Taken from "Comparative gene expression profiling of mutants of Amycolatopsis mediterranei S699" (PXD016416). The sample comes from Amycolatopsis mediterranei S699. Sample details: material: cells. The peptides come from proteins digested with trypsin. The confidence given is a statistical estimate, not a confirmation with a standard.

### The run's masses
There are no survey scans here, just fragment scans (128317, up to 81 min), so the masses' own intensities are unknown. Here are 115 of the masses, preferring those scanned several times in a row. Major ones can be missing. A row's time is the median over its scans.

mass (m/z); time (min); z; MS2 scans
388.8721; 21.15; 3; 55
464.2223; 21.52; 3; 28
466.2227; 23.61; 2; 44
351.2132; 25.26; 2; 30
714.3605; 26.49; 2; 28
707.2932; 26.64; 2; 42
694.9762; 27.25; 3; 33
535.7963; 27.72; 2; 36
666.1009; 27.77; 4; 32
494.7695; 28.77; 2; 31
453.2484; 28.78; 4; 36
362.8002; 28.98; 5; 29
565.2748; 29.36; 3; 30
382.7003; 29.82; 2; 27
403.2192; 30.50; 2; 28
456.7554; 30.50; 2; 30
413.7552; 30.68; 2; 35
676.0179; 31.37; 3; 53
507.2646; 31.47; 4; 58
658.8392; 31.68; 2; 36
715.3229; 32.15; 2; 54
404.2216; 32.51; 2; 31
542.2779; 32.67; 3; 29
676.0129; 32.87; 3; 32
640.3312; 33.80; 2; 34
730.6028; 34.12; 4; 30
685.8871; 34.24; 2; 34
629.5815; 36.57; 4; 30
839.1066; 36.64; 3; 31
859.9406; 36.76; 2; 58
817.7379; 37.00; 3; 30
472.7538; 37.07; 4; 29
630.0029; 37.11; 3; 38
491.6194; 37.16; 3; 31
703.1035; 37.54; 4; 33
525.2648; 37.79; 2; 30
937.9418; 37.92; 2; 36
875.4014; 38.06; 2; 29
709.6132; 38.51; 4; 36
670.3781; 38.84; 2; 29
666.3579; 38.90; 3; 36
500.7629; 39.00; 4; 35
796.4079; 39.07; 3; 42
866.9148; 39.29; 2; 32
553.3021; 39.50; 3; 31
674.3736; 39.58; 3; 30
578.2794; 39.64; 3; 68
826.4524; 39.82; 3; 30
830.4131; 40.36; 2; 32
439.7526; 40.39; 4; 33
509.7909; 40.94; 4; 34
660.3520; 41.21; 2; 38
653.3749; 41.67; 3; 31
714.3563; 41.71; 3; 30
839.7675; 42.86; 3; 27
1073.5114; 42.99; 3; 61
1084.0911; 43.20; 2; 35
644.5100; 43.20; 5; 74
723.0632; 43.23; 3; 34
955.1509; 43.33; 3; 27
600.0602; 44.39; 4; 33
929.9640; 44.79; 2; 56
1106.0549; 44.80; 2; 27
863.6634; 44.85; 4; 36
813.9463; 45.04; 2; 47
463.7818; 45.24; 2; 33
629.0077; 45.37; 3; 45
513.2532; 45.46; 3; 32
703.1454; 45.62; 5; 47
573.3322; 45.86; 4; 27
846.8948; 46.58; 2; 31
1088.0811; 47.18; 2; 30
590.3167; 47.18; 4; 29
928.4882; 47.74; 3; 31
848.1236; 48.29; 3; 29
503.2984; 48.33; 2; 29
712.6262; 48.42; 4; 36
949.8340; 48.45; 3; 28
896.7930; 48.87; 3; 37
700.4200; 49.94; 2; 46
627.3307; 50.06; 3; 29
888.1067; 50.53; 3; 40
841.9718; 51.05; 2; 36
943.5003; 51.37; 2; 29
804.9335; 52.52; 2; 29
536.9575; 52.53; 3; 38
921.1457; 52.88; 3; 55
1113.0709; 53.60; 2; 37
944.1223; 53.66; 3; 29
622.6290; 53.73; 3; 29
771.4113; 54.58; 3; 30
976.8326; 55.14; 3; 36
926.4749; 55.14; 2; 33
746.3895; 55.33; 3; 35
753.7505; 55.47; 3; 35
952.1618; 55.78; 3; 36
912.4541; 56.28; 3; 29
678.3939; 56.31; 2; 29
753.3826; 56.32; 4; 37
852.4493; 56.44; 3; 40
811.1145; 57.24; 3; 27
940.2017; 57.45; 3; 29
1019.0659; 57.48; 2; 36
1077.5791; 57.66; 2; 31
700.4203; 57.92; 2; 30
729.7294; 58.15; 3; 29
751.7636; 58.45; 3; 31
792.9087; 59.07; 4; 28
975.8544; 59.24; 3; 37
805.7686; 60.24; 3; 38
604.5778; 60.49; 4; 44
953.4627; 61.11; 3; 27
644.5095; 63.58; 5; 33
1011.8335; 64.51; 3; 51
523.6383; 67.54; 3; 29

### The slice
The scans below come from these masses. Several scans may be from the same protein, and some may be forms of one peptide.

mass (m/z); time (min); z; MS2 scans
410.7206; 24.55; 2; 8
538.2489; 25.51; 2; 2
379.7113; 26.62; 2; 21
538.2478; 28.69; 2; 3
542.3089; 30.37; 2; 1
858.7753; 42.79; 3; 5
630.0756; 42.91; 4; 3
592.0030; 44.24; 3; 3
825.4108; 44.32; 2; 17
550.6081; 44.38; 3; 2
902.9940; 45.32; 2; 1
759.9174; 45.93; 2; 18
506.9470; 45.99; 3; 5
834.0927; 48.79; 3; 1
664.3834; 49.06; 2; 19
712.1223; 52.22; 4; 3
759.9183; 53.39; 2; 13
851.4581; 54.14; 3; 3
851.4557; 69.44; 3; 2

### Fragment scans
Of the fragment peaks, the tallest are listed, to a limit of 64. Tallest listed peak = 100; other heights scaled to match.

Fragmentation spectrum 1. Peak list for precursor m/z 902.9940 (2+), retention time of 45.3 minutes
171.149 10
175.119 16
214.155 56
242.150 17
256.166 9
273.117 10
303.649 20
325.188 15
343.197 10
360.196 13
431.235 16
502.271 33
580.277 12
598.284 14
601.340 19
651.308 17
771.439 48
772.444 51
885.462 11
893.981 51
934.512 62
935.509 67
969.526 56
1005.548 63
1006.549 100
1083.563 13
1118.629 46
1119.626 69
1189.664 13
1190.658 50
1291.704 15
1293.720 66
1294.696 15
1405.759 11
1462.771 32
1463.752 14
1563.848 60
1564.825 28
Candidate peptides: not identified
A peptide near this m/z would explain some peaks: QITGNTALAYGIVAAGQR, 2+, precursor 902.49. Ions: y1 (175.119) | b2 (242.150) | b3 (343.197) | y3 (360.196) | y4 (431.235) | y5 (502.271) | y6 (601.340) | y9 (934.512) | y10 (1005.548) | y11 (1118.629) | y12 (1189.664)

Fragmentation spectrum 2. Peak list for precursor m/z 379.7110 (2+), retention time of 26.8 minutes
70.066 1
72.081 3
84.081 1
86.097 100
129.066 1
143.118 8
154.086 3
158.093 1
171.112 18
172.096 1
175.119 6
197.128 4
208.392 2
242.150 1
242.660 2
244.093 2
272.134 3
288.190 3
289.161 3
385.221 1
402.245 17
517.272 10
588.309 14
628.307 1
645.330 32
Candidate peptides:
#1 LGADLNR (very high, 99%)
Interpreted peaks: immonium L/I (86.097) | y6 (645.330) | b2 (171.112) | y3 (402.245) | y5 (588.309) | y4 (517.272) | a2 (143.118) | y1 (175.119) | y2-17 (272.134) | y2 (289.161) | int GAD (244.093) | y6-17 (628.307) | y3-17 (385.221) | int GA (129.066) | b3 (242.150) | y1-17 (158.093)

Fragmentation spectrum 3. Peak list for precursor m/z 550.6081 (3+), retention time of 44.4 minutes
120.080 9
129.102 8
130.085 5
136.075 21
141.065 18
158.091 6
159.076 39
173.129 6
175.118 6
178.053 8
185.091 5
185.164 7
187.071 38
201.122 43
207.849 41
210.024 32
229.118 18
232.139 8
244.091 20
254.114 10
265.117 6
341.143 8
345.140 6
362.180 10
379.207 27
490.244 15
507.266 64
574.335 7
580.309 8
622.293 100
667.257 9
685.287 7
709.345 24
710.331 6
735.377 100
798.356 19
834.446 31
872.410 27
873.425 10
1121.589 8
Candidate peptides:
#1 GEGTPSSSLVLDQFGR (very high, 99%)
Interpreted peaks: y6 (735.377) | y5 (622.293) | y4 (507.266) | int SL (201.122) | a2 (159.076) | b2 (187.071) | y7 (834.446) | y3 (379.207) | b3 (244.091) | b9-18 (798.356) | int LD (229.118) | y4-17 (490.244) | y3-17 (362.180) | immonium F (120.080) | y10 (1121.589) | y2 (232.139) | b4 (345.140) | y1 (175.118) | y1-17 (158.091) | int SL-28 (173.129) | int PS (185.091)

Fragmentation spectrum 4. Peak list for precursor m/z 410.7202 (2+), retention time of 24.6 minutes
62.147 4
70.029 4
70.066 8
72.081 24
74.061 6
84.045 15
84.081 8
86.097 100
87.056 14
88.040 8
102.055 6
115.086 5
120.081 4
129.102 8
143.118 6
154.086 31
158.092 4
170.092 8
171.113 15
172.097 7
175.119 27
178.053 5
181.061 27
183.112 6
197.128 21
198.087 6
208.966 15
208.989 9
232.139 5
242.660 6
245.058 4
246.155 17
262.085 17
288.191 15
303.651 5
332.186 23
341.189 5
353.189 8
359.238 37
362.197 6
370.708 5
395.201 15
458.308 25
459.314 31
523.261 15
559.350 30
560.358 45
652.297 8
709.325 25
Candidate peptides:
#1 NM(+15.99)TVLAR (very high, 99%)
Interpreted peaks: immonium L/I (86.097) | y3 (359.238) | y5 (559.350) | y1 (175.119) | y4 (458.308) | immonium V (72.081) | y2 (246.155) | b2 (262.085) | a1 (87.056) | b2-64 (198.087) | immonium T (74.061) | b2-17 (245.058) | y1-17 (158.092)

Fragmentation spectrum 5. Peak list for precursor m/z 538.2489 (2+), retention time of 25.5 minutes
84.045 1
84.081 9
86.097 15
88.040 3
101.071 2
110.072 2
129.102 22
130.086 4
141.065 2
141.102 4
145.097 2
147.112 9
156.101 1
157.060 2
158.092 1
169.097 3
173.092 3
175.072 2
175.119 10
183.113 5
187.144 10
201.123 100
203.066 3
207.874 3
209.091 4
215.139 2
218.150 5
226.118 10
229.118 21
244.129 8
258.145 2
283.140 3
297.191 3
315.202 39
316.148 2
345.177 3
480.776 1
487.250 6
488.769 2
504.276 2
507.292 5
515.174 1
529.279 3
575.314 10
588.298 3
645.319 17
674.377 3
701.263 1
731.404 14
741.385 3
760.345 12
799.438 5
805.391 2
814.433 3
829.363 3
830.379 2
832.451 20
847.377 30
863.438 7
Candidate peptides:
#1 DLSDGTGDPAK (very high, 99%)
Interpreted peaks: a2 (201.123) | y3 (315.202) | y9 (847.377) | y1-18 (129.102) | b2 (229.118) | y7 (645.319) | immonium L/I (86.097) | y8 (760.345) | y1 (147.112) | immonium K-17 (84.081) | y5(2+) (244.129) | y5 (487.250) | y2 (218.150) | y1-17 (130.086) | int PA-28 (141.102) | y6 (588.298) | a1 (88.040) | y9-18 (829.363) | int SD (203.066) | int PA (169.097) | y3-18 (297.191) | int SD-28 (175.072) | b3 (316.148)

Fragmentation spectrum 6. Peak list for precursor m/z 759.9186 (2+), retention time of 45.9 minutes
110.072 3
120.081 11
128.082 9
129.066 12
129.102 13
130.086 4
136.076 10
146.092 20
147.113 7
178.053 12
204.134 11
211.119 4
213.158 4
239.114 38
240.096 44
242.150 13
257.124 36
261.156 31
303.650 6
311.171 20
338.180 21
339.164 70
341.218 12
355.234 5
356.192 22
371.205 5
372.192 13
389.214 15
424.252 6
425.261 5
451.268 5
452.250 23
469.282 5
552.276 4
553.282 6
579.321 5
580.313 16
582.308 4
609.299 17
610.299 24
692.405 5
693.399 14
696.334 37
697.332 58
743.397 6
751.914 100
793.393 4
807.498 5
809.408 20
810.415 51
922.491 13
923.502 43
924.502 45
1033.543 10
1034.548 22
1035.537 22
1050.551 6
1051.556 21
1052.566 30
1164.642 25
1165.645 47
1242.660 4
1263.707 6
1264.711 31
Candidate peptides:
#1 QQVLQLLSGYQGGK (very high, 99%)
Interpreted peaks: b3-17 (339.164) | b2-17 (240.096) | b2-18 (239.114) | y7 (696.334) | b2 (257.124) | y3 (261.156) | b4-17 (452.250) | b3 (356.192) | b3-18 (338.180) | y8 (809.408) | y6 (609.299) | b5-17 (580.313) | y4 (389.214) | b6-17 (693.399) | int LQ (242.150) | y9 (922.491) | y1-18 (129.102) | y4-17 (372.192) | int QVL (341.218) | y2 (204.134) | immonium Y (136.076) | y1 (147.113) | y10 (1050.551) | b5-18 (579.321) | b4 (469.282) | b6-18 (692.405) | b4-18 (451.268) | y4-18 (371.205) | int LQL (355.234) | int VL (213.158) | y1-17 (130.086) | y5 (552.276)

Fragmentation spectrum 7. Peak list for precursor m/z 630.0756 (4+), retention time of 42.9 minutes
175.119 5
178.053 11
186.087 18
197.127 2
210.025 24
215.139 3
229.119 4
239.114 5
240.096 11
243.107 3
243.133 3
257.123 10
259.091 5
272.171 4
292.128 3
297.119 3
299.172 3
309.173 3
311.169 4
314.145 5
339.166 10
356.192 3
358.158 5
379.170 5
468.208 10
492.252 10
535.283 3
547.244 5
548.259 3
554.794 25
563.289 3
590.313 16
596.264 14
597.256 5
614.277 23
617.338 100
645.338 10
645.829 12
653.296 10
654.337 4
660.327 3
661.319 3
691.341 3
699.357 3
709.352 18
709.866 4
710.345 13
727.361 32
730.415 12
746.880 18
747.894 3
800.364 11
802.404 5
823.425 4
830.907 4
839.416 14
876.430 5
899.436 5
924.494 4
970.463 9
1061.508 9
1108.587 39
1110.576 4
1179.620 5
Candidate peptides:
#1 QQVEEIIGQGQQAPSGHIPFTPR (very high, 99%)
Interpreted peaks: y5 (617.338) | y10 (1108.587) | b6 (727.361) | y10(2+) (554.794) | b5 (614.277) | y14(2+) (746.880) | b6-18 (709.352) | int GQ (186.087) | y11(2+) (590.313) | y16(2+) (839.416) | b5-18 (596.264) | b6-17 (710.345) | y6 (730.415) | y12-17(2+) (645.829) | b2-17 (240.096) | y12-18(2+) (645.338) | int PSGHI (492.252) | b2 (257.123) | b3-17 (339.166) | b4-17 (468.208) | int PSGH (379.170) | y11 (1179.620) | y1 (175.119) | b2-18 (239.114) | int QGQ (314.145) | int EE (259.091) | int VEE (358.158) | b5-17 (597.256) | y15-17(2+) (802.404) | b7-17 (823.425) | y12(2+) (654.337) | int VE (229.119) | y13-17(2+) (709.866) | y16-17(2+) (830.907) | y8 (924.494) | y2 (272.171) | int GQG (243.107) | int EI (243.133) | int IGQ (299.172) | b3 (356.192) | int EI-28 (215.139) | y5(2+) (309.173)

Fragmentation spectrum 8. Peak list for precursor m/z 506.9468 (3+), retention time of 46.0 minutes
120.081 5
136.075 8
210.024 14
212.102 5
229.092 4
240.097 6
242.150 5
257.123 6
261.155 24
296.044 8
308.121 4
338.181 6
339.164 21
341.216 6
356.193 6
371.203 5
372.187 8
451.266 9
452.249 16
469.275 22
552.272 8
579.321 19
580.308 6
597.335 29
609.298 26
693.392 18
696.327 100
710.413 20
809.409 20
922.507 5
The same neutral mass as scan 6, at another charge and at about the same time. Recurring here: scan 6's b3, b4, y3, y5, y6, y7, y8 and y9.
Candidate peptides:
#1 QQVLQLLSGYQGGK (very high, 99%)
Interpreted peaks: y7 (696.327) | b5 (597.335) | y6 (609.298) | y3 (261.155) | b4 (469.275) | b3-17 (339.164) | y8 (809.409) | b6 (710.413) | b5-18 (579.321) | b6-17 (693.392) | b4-17 (452.249) | b4-18 (451.266) | immonium Y (136.075) | y4-17 (372.187) | y5 (552.272) | b3-18 (338.181) | int QVL (341.216) | b2 (257.123) | b3 (356.193) | b2-17 (240.097) | b5-17 (580.308) | int LQ (242.150) | y4-18 (371.203) | y9 (922.507) | int SGY (308.121)

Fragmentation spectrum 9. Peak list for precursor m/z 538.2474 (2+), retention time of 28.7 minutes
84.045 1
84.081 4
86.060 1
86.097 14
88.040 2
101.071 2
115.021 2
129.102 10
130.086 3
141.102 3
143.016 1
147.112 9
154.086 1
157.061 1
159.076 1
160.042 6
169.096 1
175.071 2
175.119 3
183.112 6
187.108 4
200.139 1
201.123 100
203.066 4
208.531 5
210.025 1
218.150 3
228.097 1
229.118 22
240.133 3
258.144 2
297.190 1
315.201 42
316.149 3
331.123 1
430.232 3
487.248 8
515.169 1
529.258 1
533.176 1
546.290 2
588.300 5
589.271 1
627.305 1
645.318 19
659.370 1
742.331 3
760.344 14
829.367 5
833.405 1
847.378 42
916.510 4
Same precursor as scan 5, but 3 min later. The peaks in common include that scan's y1, y2, y3, y5, y6, y7, y8 and y9.
Candidate peptides:
#1 DLSDGTGDPAK (very high, 99%)
Interpreted peaks: a2 (201.123) | y9 (847.378) | y3 (315.201) | b2 (229.118) | y7 (645.318) | immonium L/I (86.097) | y8 (760.344) | y1-18 (129.102) | y1 (147.112) | y5 (487.248) | y6 (588.300) | y9-18 (829.367) | int SD (203.066) | immonium K-17 (84.081) | b3 (316.149) | int PA-28 (141.102) | y1-17 (130.086) | y8-18 (742.331) | y4 (430.232) | y2 (218.150) | int SD-28 (175.071) | a1 (88.040) | int PA (169.096) | y3-18 (297.190) | y2-18 (200.139) | int DGTG (331.123) | int GT (159.076) | y7-18 (627.305)

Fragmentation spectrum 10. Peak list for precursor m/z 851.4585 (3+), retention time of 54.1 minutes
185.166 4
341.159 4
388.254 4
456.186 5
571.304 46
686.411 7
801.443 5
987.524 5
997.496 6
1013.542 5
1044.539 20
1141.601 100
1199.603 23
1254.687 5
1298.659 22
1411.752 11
Candidate peptides:
#1 GKPFDLNLGAGEVIPGWDQGLAGIK (high, 90%)
Interpreted peaks: y11 (1141.601) | y11(2+) (571.304) | b12 (1199.603) | b13 (1298.659) | y10 (1044.539) | b14 (1411.752) | y7 (686.411) | y12 (1254.687) | y9 (987.524) | b10 (1013.542) | int PGWD (456.186) | y8 (801.443) | int PGW (341.159) | y4 (388.254)

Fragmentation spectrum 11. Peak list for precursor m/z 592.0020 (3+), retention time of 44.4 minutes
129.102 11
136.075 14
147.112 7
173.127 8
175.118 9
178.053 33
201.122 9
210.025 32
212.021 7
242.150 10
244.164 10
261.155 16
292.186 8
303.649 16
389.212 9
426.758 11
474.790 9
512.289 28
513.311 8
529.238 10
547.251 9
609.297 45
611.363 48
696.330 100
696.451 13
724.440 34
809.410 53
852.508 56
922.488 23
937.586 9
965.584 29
Compared with scan 6, the neutral mass is about 255.16 Da heavier. Recurring here: scan 6's y1, y3, y4, y6, y7, y8 and y9. Moved by the same mass: scan 6's b2 to 512.289 (b4 here), b3 to 611.363 (b5 here), b4 to 724.440 (b6 here).
Candidate peptides:
#1 VRQQVLQLLSGYQGGK (very high, 99%)
Interpreted peaks: y7 (696.330) | b7 (852.508) | y8 (809.410) | b5 (611.363) | y6 (609.297) | b6 (724.440) | b8 (965.584) | b4 (512.289) | y9 (922.488) | y3 (261.155) | immonium Y (136.075) | a6 (696.451) | y1-18 (129.102) | b7(2+) (426.758) | int LQ (242.150) | int LS (201.122) | a8 (937.586) | y4 (389.212) | b8-17(2+) (474.790) | int LS-28 (173.127) | y1 (147.112)

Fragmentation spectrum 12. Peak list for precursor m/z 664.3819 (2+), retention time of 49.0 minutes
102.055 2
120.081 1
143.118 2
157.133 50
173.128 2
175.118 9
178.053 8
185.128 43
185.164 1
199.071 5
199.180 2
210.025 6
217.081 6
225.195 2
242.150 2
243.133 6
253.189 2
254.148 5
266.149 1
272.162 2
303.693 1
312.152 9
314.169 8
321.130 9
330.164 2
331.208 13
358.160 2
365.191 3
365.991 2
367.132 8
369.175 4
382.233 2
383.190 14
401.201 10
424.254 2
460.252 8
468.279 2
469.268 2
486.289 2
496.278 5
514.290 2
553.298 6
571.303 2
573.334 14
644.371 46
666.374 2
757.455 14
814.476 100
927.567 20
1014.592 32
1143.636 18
Candidate peptides:
#1 ALESLGIALEGVR (very high, 99%)
Interpreted peaks: y8 (814.476) | a2 (157.133) | y6 (644.371) | b2 (185.128) | y10 (1014.592) | y9 (927.567) | y11 (1143.636) | y5 (573.334) | y7 (757.455) | b4-18 (383.190) | y3 (331.208) | b4 (401.201) | y1 (175.118) | int LES-18 (312.152) | b3 (314.169) | y4 (460.252) | int LE (243.133) | int ES (217.081) | b6-18 (553.298) | b5-18 (496.278) | int ES-18 (199.071) | int GIA (242.150) | a5 (486.289) | immonium E (102.055) | b6 (571.303) | b5 (514.290) | int LES (330.164)

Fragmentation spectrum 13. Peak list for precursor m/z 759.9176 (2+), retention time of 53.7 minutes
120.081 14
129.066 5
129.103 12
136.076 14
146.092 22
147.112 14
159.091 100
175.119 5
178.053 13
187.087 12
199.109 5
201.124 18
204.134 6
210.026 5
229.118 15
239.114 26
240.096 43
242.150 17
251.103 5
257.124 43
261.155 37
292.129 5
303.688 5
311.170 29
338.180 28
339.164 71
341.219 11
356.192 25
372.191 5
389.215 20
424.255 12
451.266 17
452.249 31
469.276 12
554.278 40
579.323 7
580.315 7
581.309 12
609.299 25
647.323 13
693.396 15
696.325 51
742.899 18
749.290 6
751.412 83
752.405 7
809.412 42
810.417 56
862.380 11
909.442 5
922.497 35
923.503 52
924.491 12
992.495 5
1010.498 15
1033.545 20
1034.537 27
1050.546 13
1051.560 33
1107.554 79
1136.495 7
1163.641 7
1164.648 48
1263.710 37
The same precursor as scan 6, but 8 min later. Recurring here: scan 6's y2, y3, y4, y6, y7, y8, y9 and y10.
Candidate peptides:
#1 QQVLQLLSGYQGGK (very high, 99%)
Interpreted peaks: b3-17 (339.164) | y7 (696.325) | b2-17 (240.096) | b2 (257.124) | y8 (809.412) | y3 (261.155) | y9 (922.497) | b4-17 (452.249) | b3-18 (338.180) | b2-18 (239.114) | b3 (356.192) | y6 (609.299) | y4 (389.215) | int LS (201.124) | int LQ (242.150) | b4-18 (451.266) | b6-17 (693.396) | immonium Y (136.076) | y1 (147.112) | y10 (1050.546) | y1-18 (129.103) | b4 (469.276) | int QVL (341.219) | b5-18 (579.323) | y11 (1163.641) | y2 (204.134) | y4-17 (372.191) | int YQ (292.129)

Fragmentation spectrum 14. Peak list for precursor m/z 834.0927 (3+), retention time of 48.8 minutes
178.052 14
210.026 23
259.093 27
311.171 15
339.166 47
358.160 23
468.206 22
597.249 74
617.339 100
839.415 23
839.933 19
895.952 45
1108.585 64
Compared with scan 7, the neutral mass is about 17.02 Da lighter. Shared peaks include that scan's y5, y10 and y16(2+). Moved by the same mass: scan 7's b3 to 339.166, b5 to 597.249.
Candidate peptides:
#1 (-17.03)-QQVEEIIGQGQQAPSGHIPFTPR (high, 90%)
Interpreted peaks: y5 (617.339) | b5 (597.249) | y10 (1108.585) | b3 (339.166) | int EE (259.093) | y16(2+) (839.415) | int VEE (358.160) | b4 (468.206) | a3 (311.171)

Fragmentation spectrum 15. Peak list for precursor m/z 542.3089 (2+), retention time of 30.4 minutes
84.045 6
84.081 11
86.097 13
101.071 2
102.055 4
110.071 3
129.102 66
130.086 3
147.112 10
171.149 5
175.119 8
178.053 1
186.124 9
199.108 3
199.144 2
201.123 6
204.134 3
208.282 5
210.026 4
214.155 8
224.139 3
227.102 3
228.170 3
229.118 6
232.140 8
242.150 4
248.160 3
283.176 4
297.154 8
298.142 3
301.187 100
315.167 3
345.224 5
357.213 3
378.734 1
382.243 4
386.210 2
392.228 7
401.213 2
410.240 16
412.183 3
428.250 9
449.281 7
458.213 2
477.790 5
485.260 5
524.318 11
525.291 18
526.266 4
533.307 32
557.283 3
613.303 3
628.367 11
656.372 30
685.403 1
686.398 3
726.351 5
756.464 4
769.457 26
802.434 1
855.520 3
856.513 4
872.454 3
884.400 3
Candidate peptides:
#1 EGKLDPVIGR (high, 90%)
Interpreted peaks: precursor-18(2+) (533.307) | y6 (656.372) | y7 (769.457) | b4-18 (410.240) | immonium L/I (86.097) | immonium K-17 (84.081) | y5-17 (524.318) | b4 (428.250) | y2 (232.140) | b3-18 (297.154) | y1 (175.119) | y8(2+) (449.281) | immonium E-18 (84.045) | y3 (345.224) | y9(2+) (477.790) | a1 (102.055) | b3 (315.167) | b3-17 (298.142) | int KLD (357.213)

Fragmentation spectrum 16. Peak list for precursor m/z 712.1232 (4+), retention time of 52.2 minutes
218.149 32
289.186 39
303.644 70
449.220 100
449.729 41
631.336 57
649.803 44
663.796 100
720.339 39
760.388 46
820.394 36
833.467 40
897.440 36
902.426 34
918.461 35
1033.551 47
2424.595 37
Candidate peptides:
#1 M(+15.99)LNHNYIGTEHILLGLIHEGEGVAAK (high, 90%)
Interpreted peaks: b11(2+) (663.796) | y9(2+) (449.220) | y7 (631.336) | y8 (760.388) | y3 (289.186) | b12(2+) (720.339) | y9 (897.440) | b16(2+) (918.461) | b7 (902.426) | y2 (218.149)

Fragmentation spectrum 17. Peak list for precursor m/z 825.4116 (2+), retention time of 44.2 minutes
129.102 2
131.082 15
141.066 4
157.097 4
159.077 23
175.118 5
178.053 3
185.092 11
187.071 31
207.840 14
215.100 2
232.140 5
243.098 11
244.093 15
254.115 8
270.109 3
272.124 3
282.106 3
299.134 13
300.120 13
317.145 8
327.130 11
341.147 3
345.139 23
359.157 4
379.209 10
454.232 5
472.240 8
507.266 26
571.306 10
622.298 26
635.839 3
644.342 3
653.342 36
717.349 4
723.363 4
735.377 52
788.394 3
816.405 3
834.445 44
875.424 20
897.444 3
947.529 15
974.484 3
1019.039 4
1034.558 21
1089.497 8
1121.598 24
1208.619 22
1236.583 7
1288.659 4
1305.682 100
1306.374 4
Same neutral mass as scan 3, in a different charge state and at about the same time. Recurring here: scan 3's y1, y2, y3, y4, y5, y6, y7 and y10.
Candidate peptides:
#1 GEGTPSSSLVLDQFGR (very high, 99%)
Interpreted peaks: y12 (1305.682) | y6 (735.377) | y7 (834.445) | y12(2+) (653.342) | b2 (187.071) | y4 (507.266) | y5 (622.298) | y10 (1121.598) | b4 (345.139) | a2 (159.077) | y11 (1208.619) | y9 (1034.558) | y8 (947.529) | b3 (244.093) | b4-18 (327.130) | int PS (185.092) | int PSSSLV (571.306) | y3 (379.209) | int PSSSL (472.240) | a4 (317.145) | int PSS-18 (254.115) | y1 (175.118) | y2 (232.140) | int PSSS (359.157) | int PS-28 (157.097) | y14-18(2+) (723.363) | y12-17 (1288.659) | y12-18(2+) (644.342) | y15-17(2+) (788.394) | int PSS (272.124) | precursor-18(2+) (816.405)
Further peaks fit a co-eluting peptide: LATEFDVSAEADNLR, 2+, precursor 825.90. Ions: y6 (717.349) | y8 (875.424) | y9 (974.484) | y11 (1236.583)

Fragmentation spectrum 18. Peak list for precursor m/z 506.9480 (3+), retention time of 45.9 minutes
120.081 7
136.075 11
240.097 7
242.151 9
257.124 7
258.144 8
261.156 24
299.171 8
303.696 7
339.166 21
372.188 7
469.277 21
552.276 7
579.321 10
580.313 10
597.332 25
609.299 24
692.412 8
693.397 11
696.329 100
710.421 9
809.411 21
Same neutral mass as scan 6, at another charge and at about the same time. The peaks in common include that scan's b2, b4, y3, y5, y6, y7 and y8.
Candidate peptides:
#1 QQVLQLLSGYQGGK (very high, 99%)
Interpreted peaks: y7 (696.329) | b5 (597.332) | y6 (609.299) | y3 (261.156) | b3-17 (339.166) | b4 (469.277) | y8 (809.411) | b6-17 (693.397) | immonium Y (136.075) | b5-18 (579.321) | b5-17 (580.313) | int LQ (242.151) | b6 (710.421) | b6-18 (692.412) | int LSG (258.144) | y5 (552.276) | b2-17 (240.097) | y4-17 (372.188) | b2 (257.124)

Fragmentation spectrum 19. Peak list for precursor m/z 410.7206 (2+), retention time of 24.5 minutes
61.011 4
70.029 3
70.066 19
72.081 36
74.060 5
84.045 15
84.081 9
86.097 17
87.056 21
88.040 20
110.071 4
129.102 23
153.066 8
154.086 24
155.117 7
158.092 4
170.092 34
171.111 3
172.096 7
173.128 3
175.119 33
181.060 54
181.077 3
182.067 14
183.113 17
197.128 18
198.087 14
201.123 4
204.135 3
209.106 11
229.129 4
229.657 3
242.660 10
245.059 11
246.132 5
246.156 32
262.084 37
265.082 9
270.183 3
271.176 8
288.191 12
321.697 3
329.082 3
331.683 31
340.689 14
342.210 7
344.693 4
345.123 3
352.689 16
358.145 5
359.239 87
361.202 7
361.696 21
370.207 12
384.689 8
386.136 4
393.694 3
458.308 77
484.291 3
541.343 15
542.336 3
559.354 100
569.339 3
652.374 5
Same precursor as scan 4 and at about the same time. Recurring here: that scan's b2, y1, y2, y3, y4 and y5.
Candidate peptides:
#1 NM(+15.99)TVLAR (very high, 99%)
Interpreted peaks: y5 (559.354) | y3 (359.239) | y4 (458.308) | b2 (262.084) | immonium V (72.081) | y1 (175.119) | y2 (246.156) | a1 (87.056) | immonium L/I (86.097) | int TV-18 (183.113) | y5-18 (541.343) | b2-64 (198.087) | b2-17 (245.059) | y5-18(2+) (271.176) | y3-17 (342.210) | immonium T (74.060) | y6-18(2+) (344.693) | int TV (201.123) | y2-17 (229.129) | y1-17 (158.092) | b3-18 (345.123) | int TV-28 (173.128) | y4(2+) (229.657)

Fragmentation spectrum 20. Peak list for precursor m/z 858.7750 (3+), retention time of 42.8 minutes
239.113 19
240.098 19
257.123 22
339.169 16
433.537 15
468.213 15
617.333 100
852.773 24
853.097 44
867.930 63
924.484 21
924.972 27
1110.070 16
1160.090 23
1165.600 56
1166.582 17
Candidate peptides:
#1 QQVEEIIGQGQQAPSGH(+57.02)IPFTPR (very low, 35%)
Interpreted peaks: y5 (617.333) | y16(2+) (867.930) | y10 (1165.600) | precursor-17(3+) (853.097) | precursor-18(3+) (852.773) | b2 (257.123) | y17(2+) (924.484) | b2-18 (239.113) | b2-17 (240.098) | b3-17 (339.169) | y20(2+) (1110.070) | b4-17 (468.213)

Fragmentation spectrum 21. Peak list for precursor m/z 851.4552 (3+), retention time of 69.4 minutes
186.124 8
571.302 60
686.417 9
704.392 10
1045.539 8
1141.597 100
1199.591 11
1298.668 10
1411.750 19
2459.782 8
Same precursor as scan 10, but 15 min later. Recurring here: that scan's b12, b13, b14, y7, y11 and y11(2+).
Candidate peptides:
#1 GKPFDLNLGAGEVIPGWDQGLAGIK (low, 60%)
Interpreted peaks: y11 (1141.597) | y11(2+) (571.302) | b14 (1411.750) | b12 (1199.591) | b13 (1298.668) | y7 (686.417) | b2 (186.124)

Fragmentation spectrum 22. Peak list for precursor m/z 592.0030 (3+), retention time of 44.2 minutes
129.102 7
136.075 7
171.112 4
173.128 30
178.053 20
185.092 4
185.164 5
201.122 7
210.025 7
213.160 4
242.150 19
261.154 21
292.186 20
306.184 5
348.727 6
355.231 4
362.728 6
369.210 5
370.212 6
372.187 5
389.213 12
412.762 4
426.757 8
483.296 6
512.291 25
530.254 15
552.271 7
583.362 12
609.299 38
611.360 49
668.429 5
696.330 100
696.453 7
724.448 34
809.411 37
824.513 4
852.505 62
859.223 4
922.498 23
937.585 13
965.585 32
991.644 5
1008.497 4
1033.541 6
Same precursor as scan 11 and at about the same time. The peaks in common include scan 11's b7(2+), b8, y3, y4, y6, y7, y8 and y9.
Candidate peptides:
#1 VRQQVLQLLSGYQGGK (very high, 99%)
Interpreted peaks: y7 (696.330) | b7 (852.505) | b5 (611.360) | y6 (609.299) | y8 (809.411) | b6 (724.448) | b8 (965.585) | int LS-28 (173.128) | b4 (512.291) | y9 (922.498) | y3 (261.154) | int LQ (242.150) | a8 (937.585) | y4 (389.213) | b10(2+) (583.362) | b7(2+) (426.757) | immonium Y (136.075) | a6 (696.453) | y5 (552.271) | int LS (201.122) | y1-18 (129.102) | b6(2+) (362.728) | y10-17 (1033.541) | b8(2+) (483.296) | b5(2+) (306.184) | y4-17 (372.187) | int VL-28 (185.164) | a7 (824.513) | int VL (213.160) | int LQL (355.231)

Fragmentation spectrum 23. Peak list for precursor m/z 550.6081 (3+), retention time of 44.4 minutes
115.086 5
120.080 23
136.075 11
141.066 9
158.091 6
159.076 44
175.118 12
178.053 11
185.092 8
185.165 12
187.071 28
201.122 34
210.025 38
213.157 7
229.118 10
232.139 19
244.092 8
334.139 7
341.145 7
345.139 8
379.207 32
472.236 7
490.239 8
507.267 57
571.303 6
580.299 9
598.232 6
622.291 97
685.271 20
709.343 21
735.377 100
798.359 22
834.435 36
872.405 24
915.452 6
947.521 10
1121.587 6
Same precursor as scan 3 and at about the same time. Recurring here: scan 3's y1, y2, y3, y4, y5, y6, y7 and y10.
Candidate peptides:
#1 GEGTPSSSLVLDQFGR (very high, 99%)
Interpreted peaks: y6 (735.377) | y5 (622.291) | y4 (507.267) | a2 (159.076) | y7 (834.435) | int SL (201.122) | y3 (379.207) | b2 (187.071) | immonium F (120.080) | b9-18 (798.359) | b8-18 (685.271) | y2 (232.139) | y1 (175.118) | int LV-28 (185.165) | int LD (229.118) | y8 (947.521) | b3 (244.092) | y4-17 (490.239) | int PS (185.092) | b4 (345.139) | int LV (213.157) | int PSSSL (472.236) | y10 (1121.587) | int PSSSLV (571.303) | y1-17 (158.091)

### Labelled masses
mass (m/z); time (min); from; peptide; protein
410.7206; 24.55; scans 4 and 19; NM(+15.99)TVLAR; ATP-dependent Clp protease ATP-binding subunit ClpC (A0A9R0P745)
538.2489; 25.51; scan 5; DLSDGTGDPAK; Peptidyl-prolyl cis-trans isomerase (A0A9R0U865)
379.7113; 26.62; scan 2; LGADLNR; ATP-dependent Clp protease ATP-binding subunit ClpC (A0A9R0P745)
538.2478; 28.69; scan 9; DLSDGTGDPAK; Peptidyl-prolyl cis-trans isomerase (A0A9R0U865)
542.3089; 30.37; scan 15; EGKLDPVIGR; ATP-dependent Clp protease ATP-binding subunit ClpC (A0A9R0P745)
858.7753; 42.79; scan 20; QQVEEIIGQGQQAPSGH(+57.02)IPFTPR (only a guess); ATP-dependent Clp protease ATP-binding subunit ClpC (A0A9R0P745), if the peptide is right
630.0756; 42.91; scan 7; QQVEEIIGQGQQAPSGHIPFTPR; ATP-dependent Clp protease ATP-binding subunit ClpC (A0A9R0P745)
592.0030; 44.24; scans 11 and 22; VRQQVLQLLSGYQGGK; ATP-dependent Clp protease ATP-binding subunit ClpC (A0A9R0P745)
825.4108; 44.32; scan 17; GEGTPSSSLVLDQFGR; ATP-dependent Clp protease ATP-binding subunit ClpC (A0A9R0P745)
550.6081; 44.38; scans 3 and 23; GEGTPSSSLVLDQFGR; ATP-dependent Clp protease ATP-binding subunit ClpC (A0A9R0P745)
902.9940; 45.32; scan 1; unlabelled; -
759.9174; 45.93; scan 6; QQVLQLLSGYQGGK; ATP-dependent Clp protease ATP-binding subunit ClpC (A0A9R0P745)
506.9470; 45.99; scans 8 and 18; QQVLQLLSGYQGGK; ATP-dependent Clp protease ATP-binding subunit ClpC (A0A9R0P745)
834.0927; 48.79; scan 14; (-17.03)-QQVEEIIGQGQQAPSGHIPFTPR; ATP-dependent Clp protease ATP-binding subunit ClpC (A0A9R0P745)
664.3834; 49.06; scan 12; ALESLGIALEGVR; ATP-dependent Clp protease ATP-binding subunit ClpC (A0A9R0P745)
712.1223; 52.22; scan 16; M(+15.99)LNHNYIGTEHILLGLIHEGEGVAAK; ATP-dependent Clp protease ATP-binding subunit ClpC (A0A9R0P745)
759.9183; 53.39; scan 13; QQVLQLLSGYQGGK; ATP-dependent Clp protease ATP-binding subunit ClpC (A0A9R0P745)
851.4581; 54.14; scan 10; GKPFDLNLGAGEVIPGWDQGLAGIK; Peptidyl-prolyl cis-trans isomerase (A0A9R0U865)
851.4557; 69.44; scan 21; GKPFDLNLGAGEVIPGWDQGLAGIK (uncertain); Peptidyl-prolyl cis-trans isomerase (A0A9R0U865), if the peptide is right

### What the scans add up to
- Scans 2, 3, 4, 6, 7, 8, 11, 12, 13, 14, 15, 16, 17, 18, 19, 22 and 23: 9 peptides of ATP-dependent Clp protease ATP-binding subunit ClpC (RAM_44790, A0A9R0P745). These scans cover residues 1-62, 106-128 and 138-170 of its 831 residues. Scan 20 may belong here too.
- Scans 5, 9 and 10: 2 peptides of Peptidyl-prolyl cis-trans isomerase (RAM_14315, A0A9R0U865). These scans cover residues 85-95 and 122-146 of its 186 residues. Scan 21 may belong here too.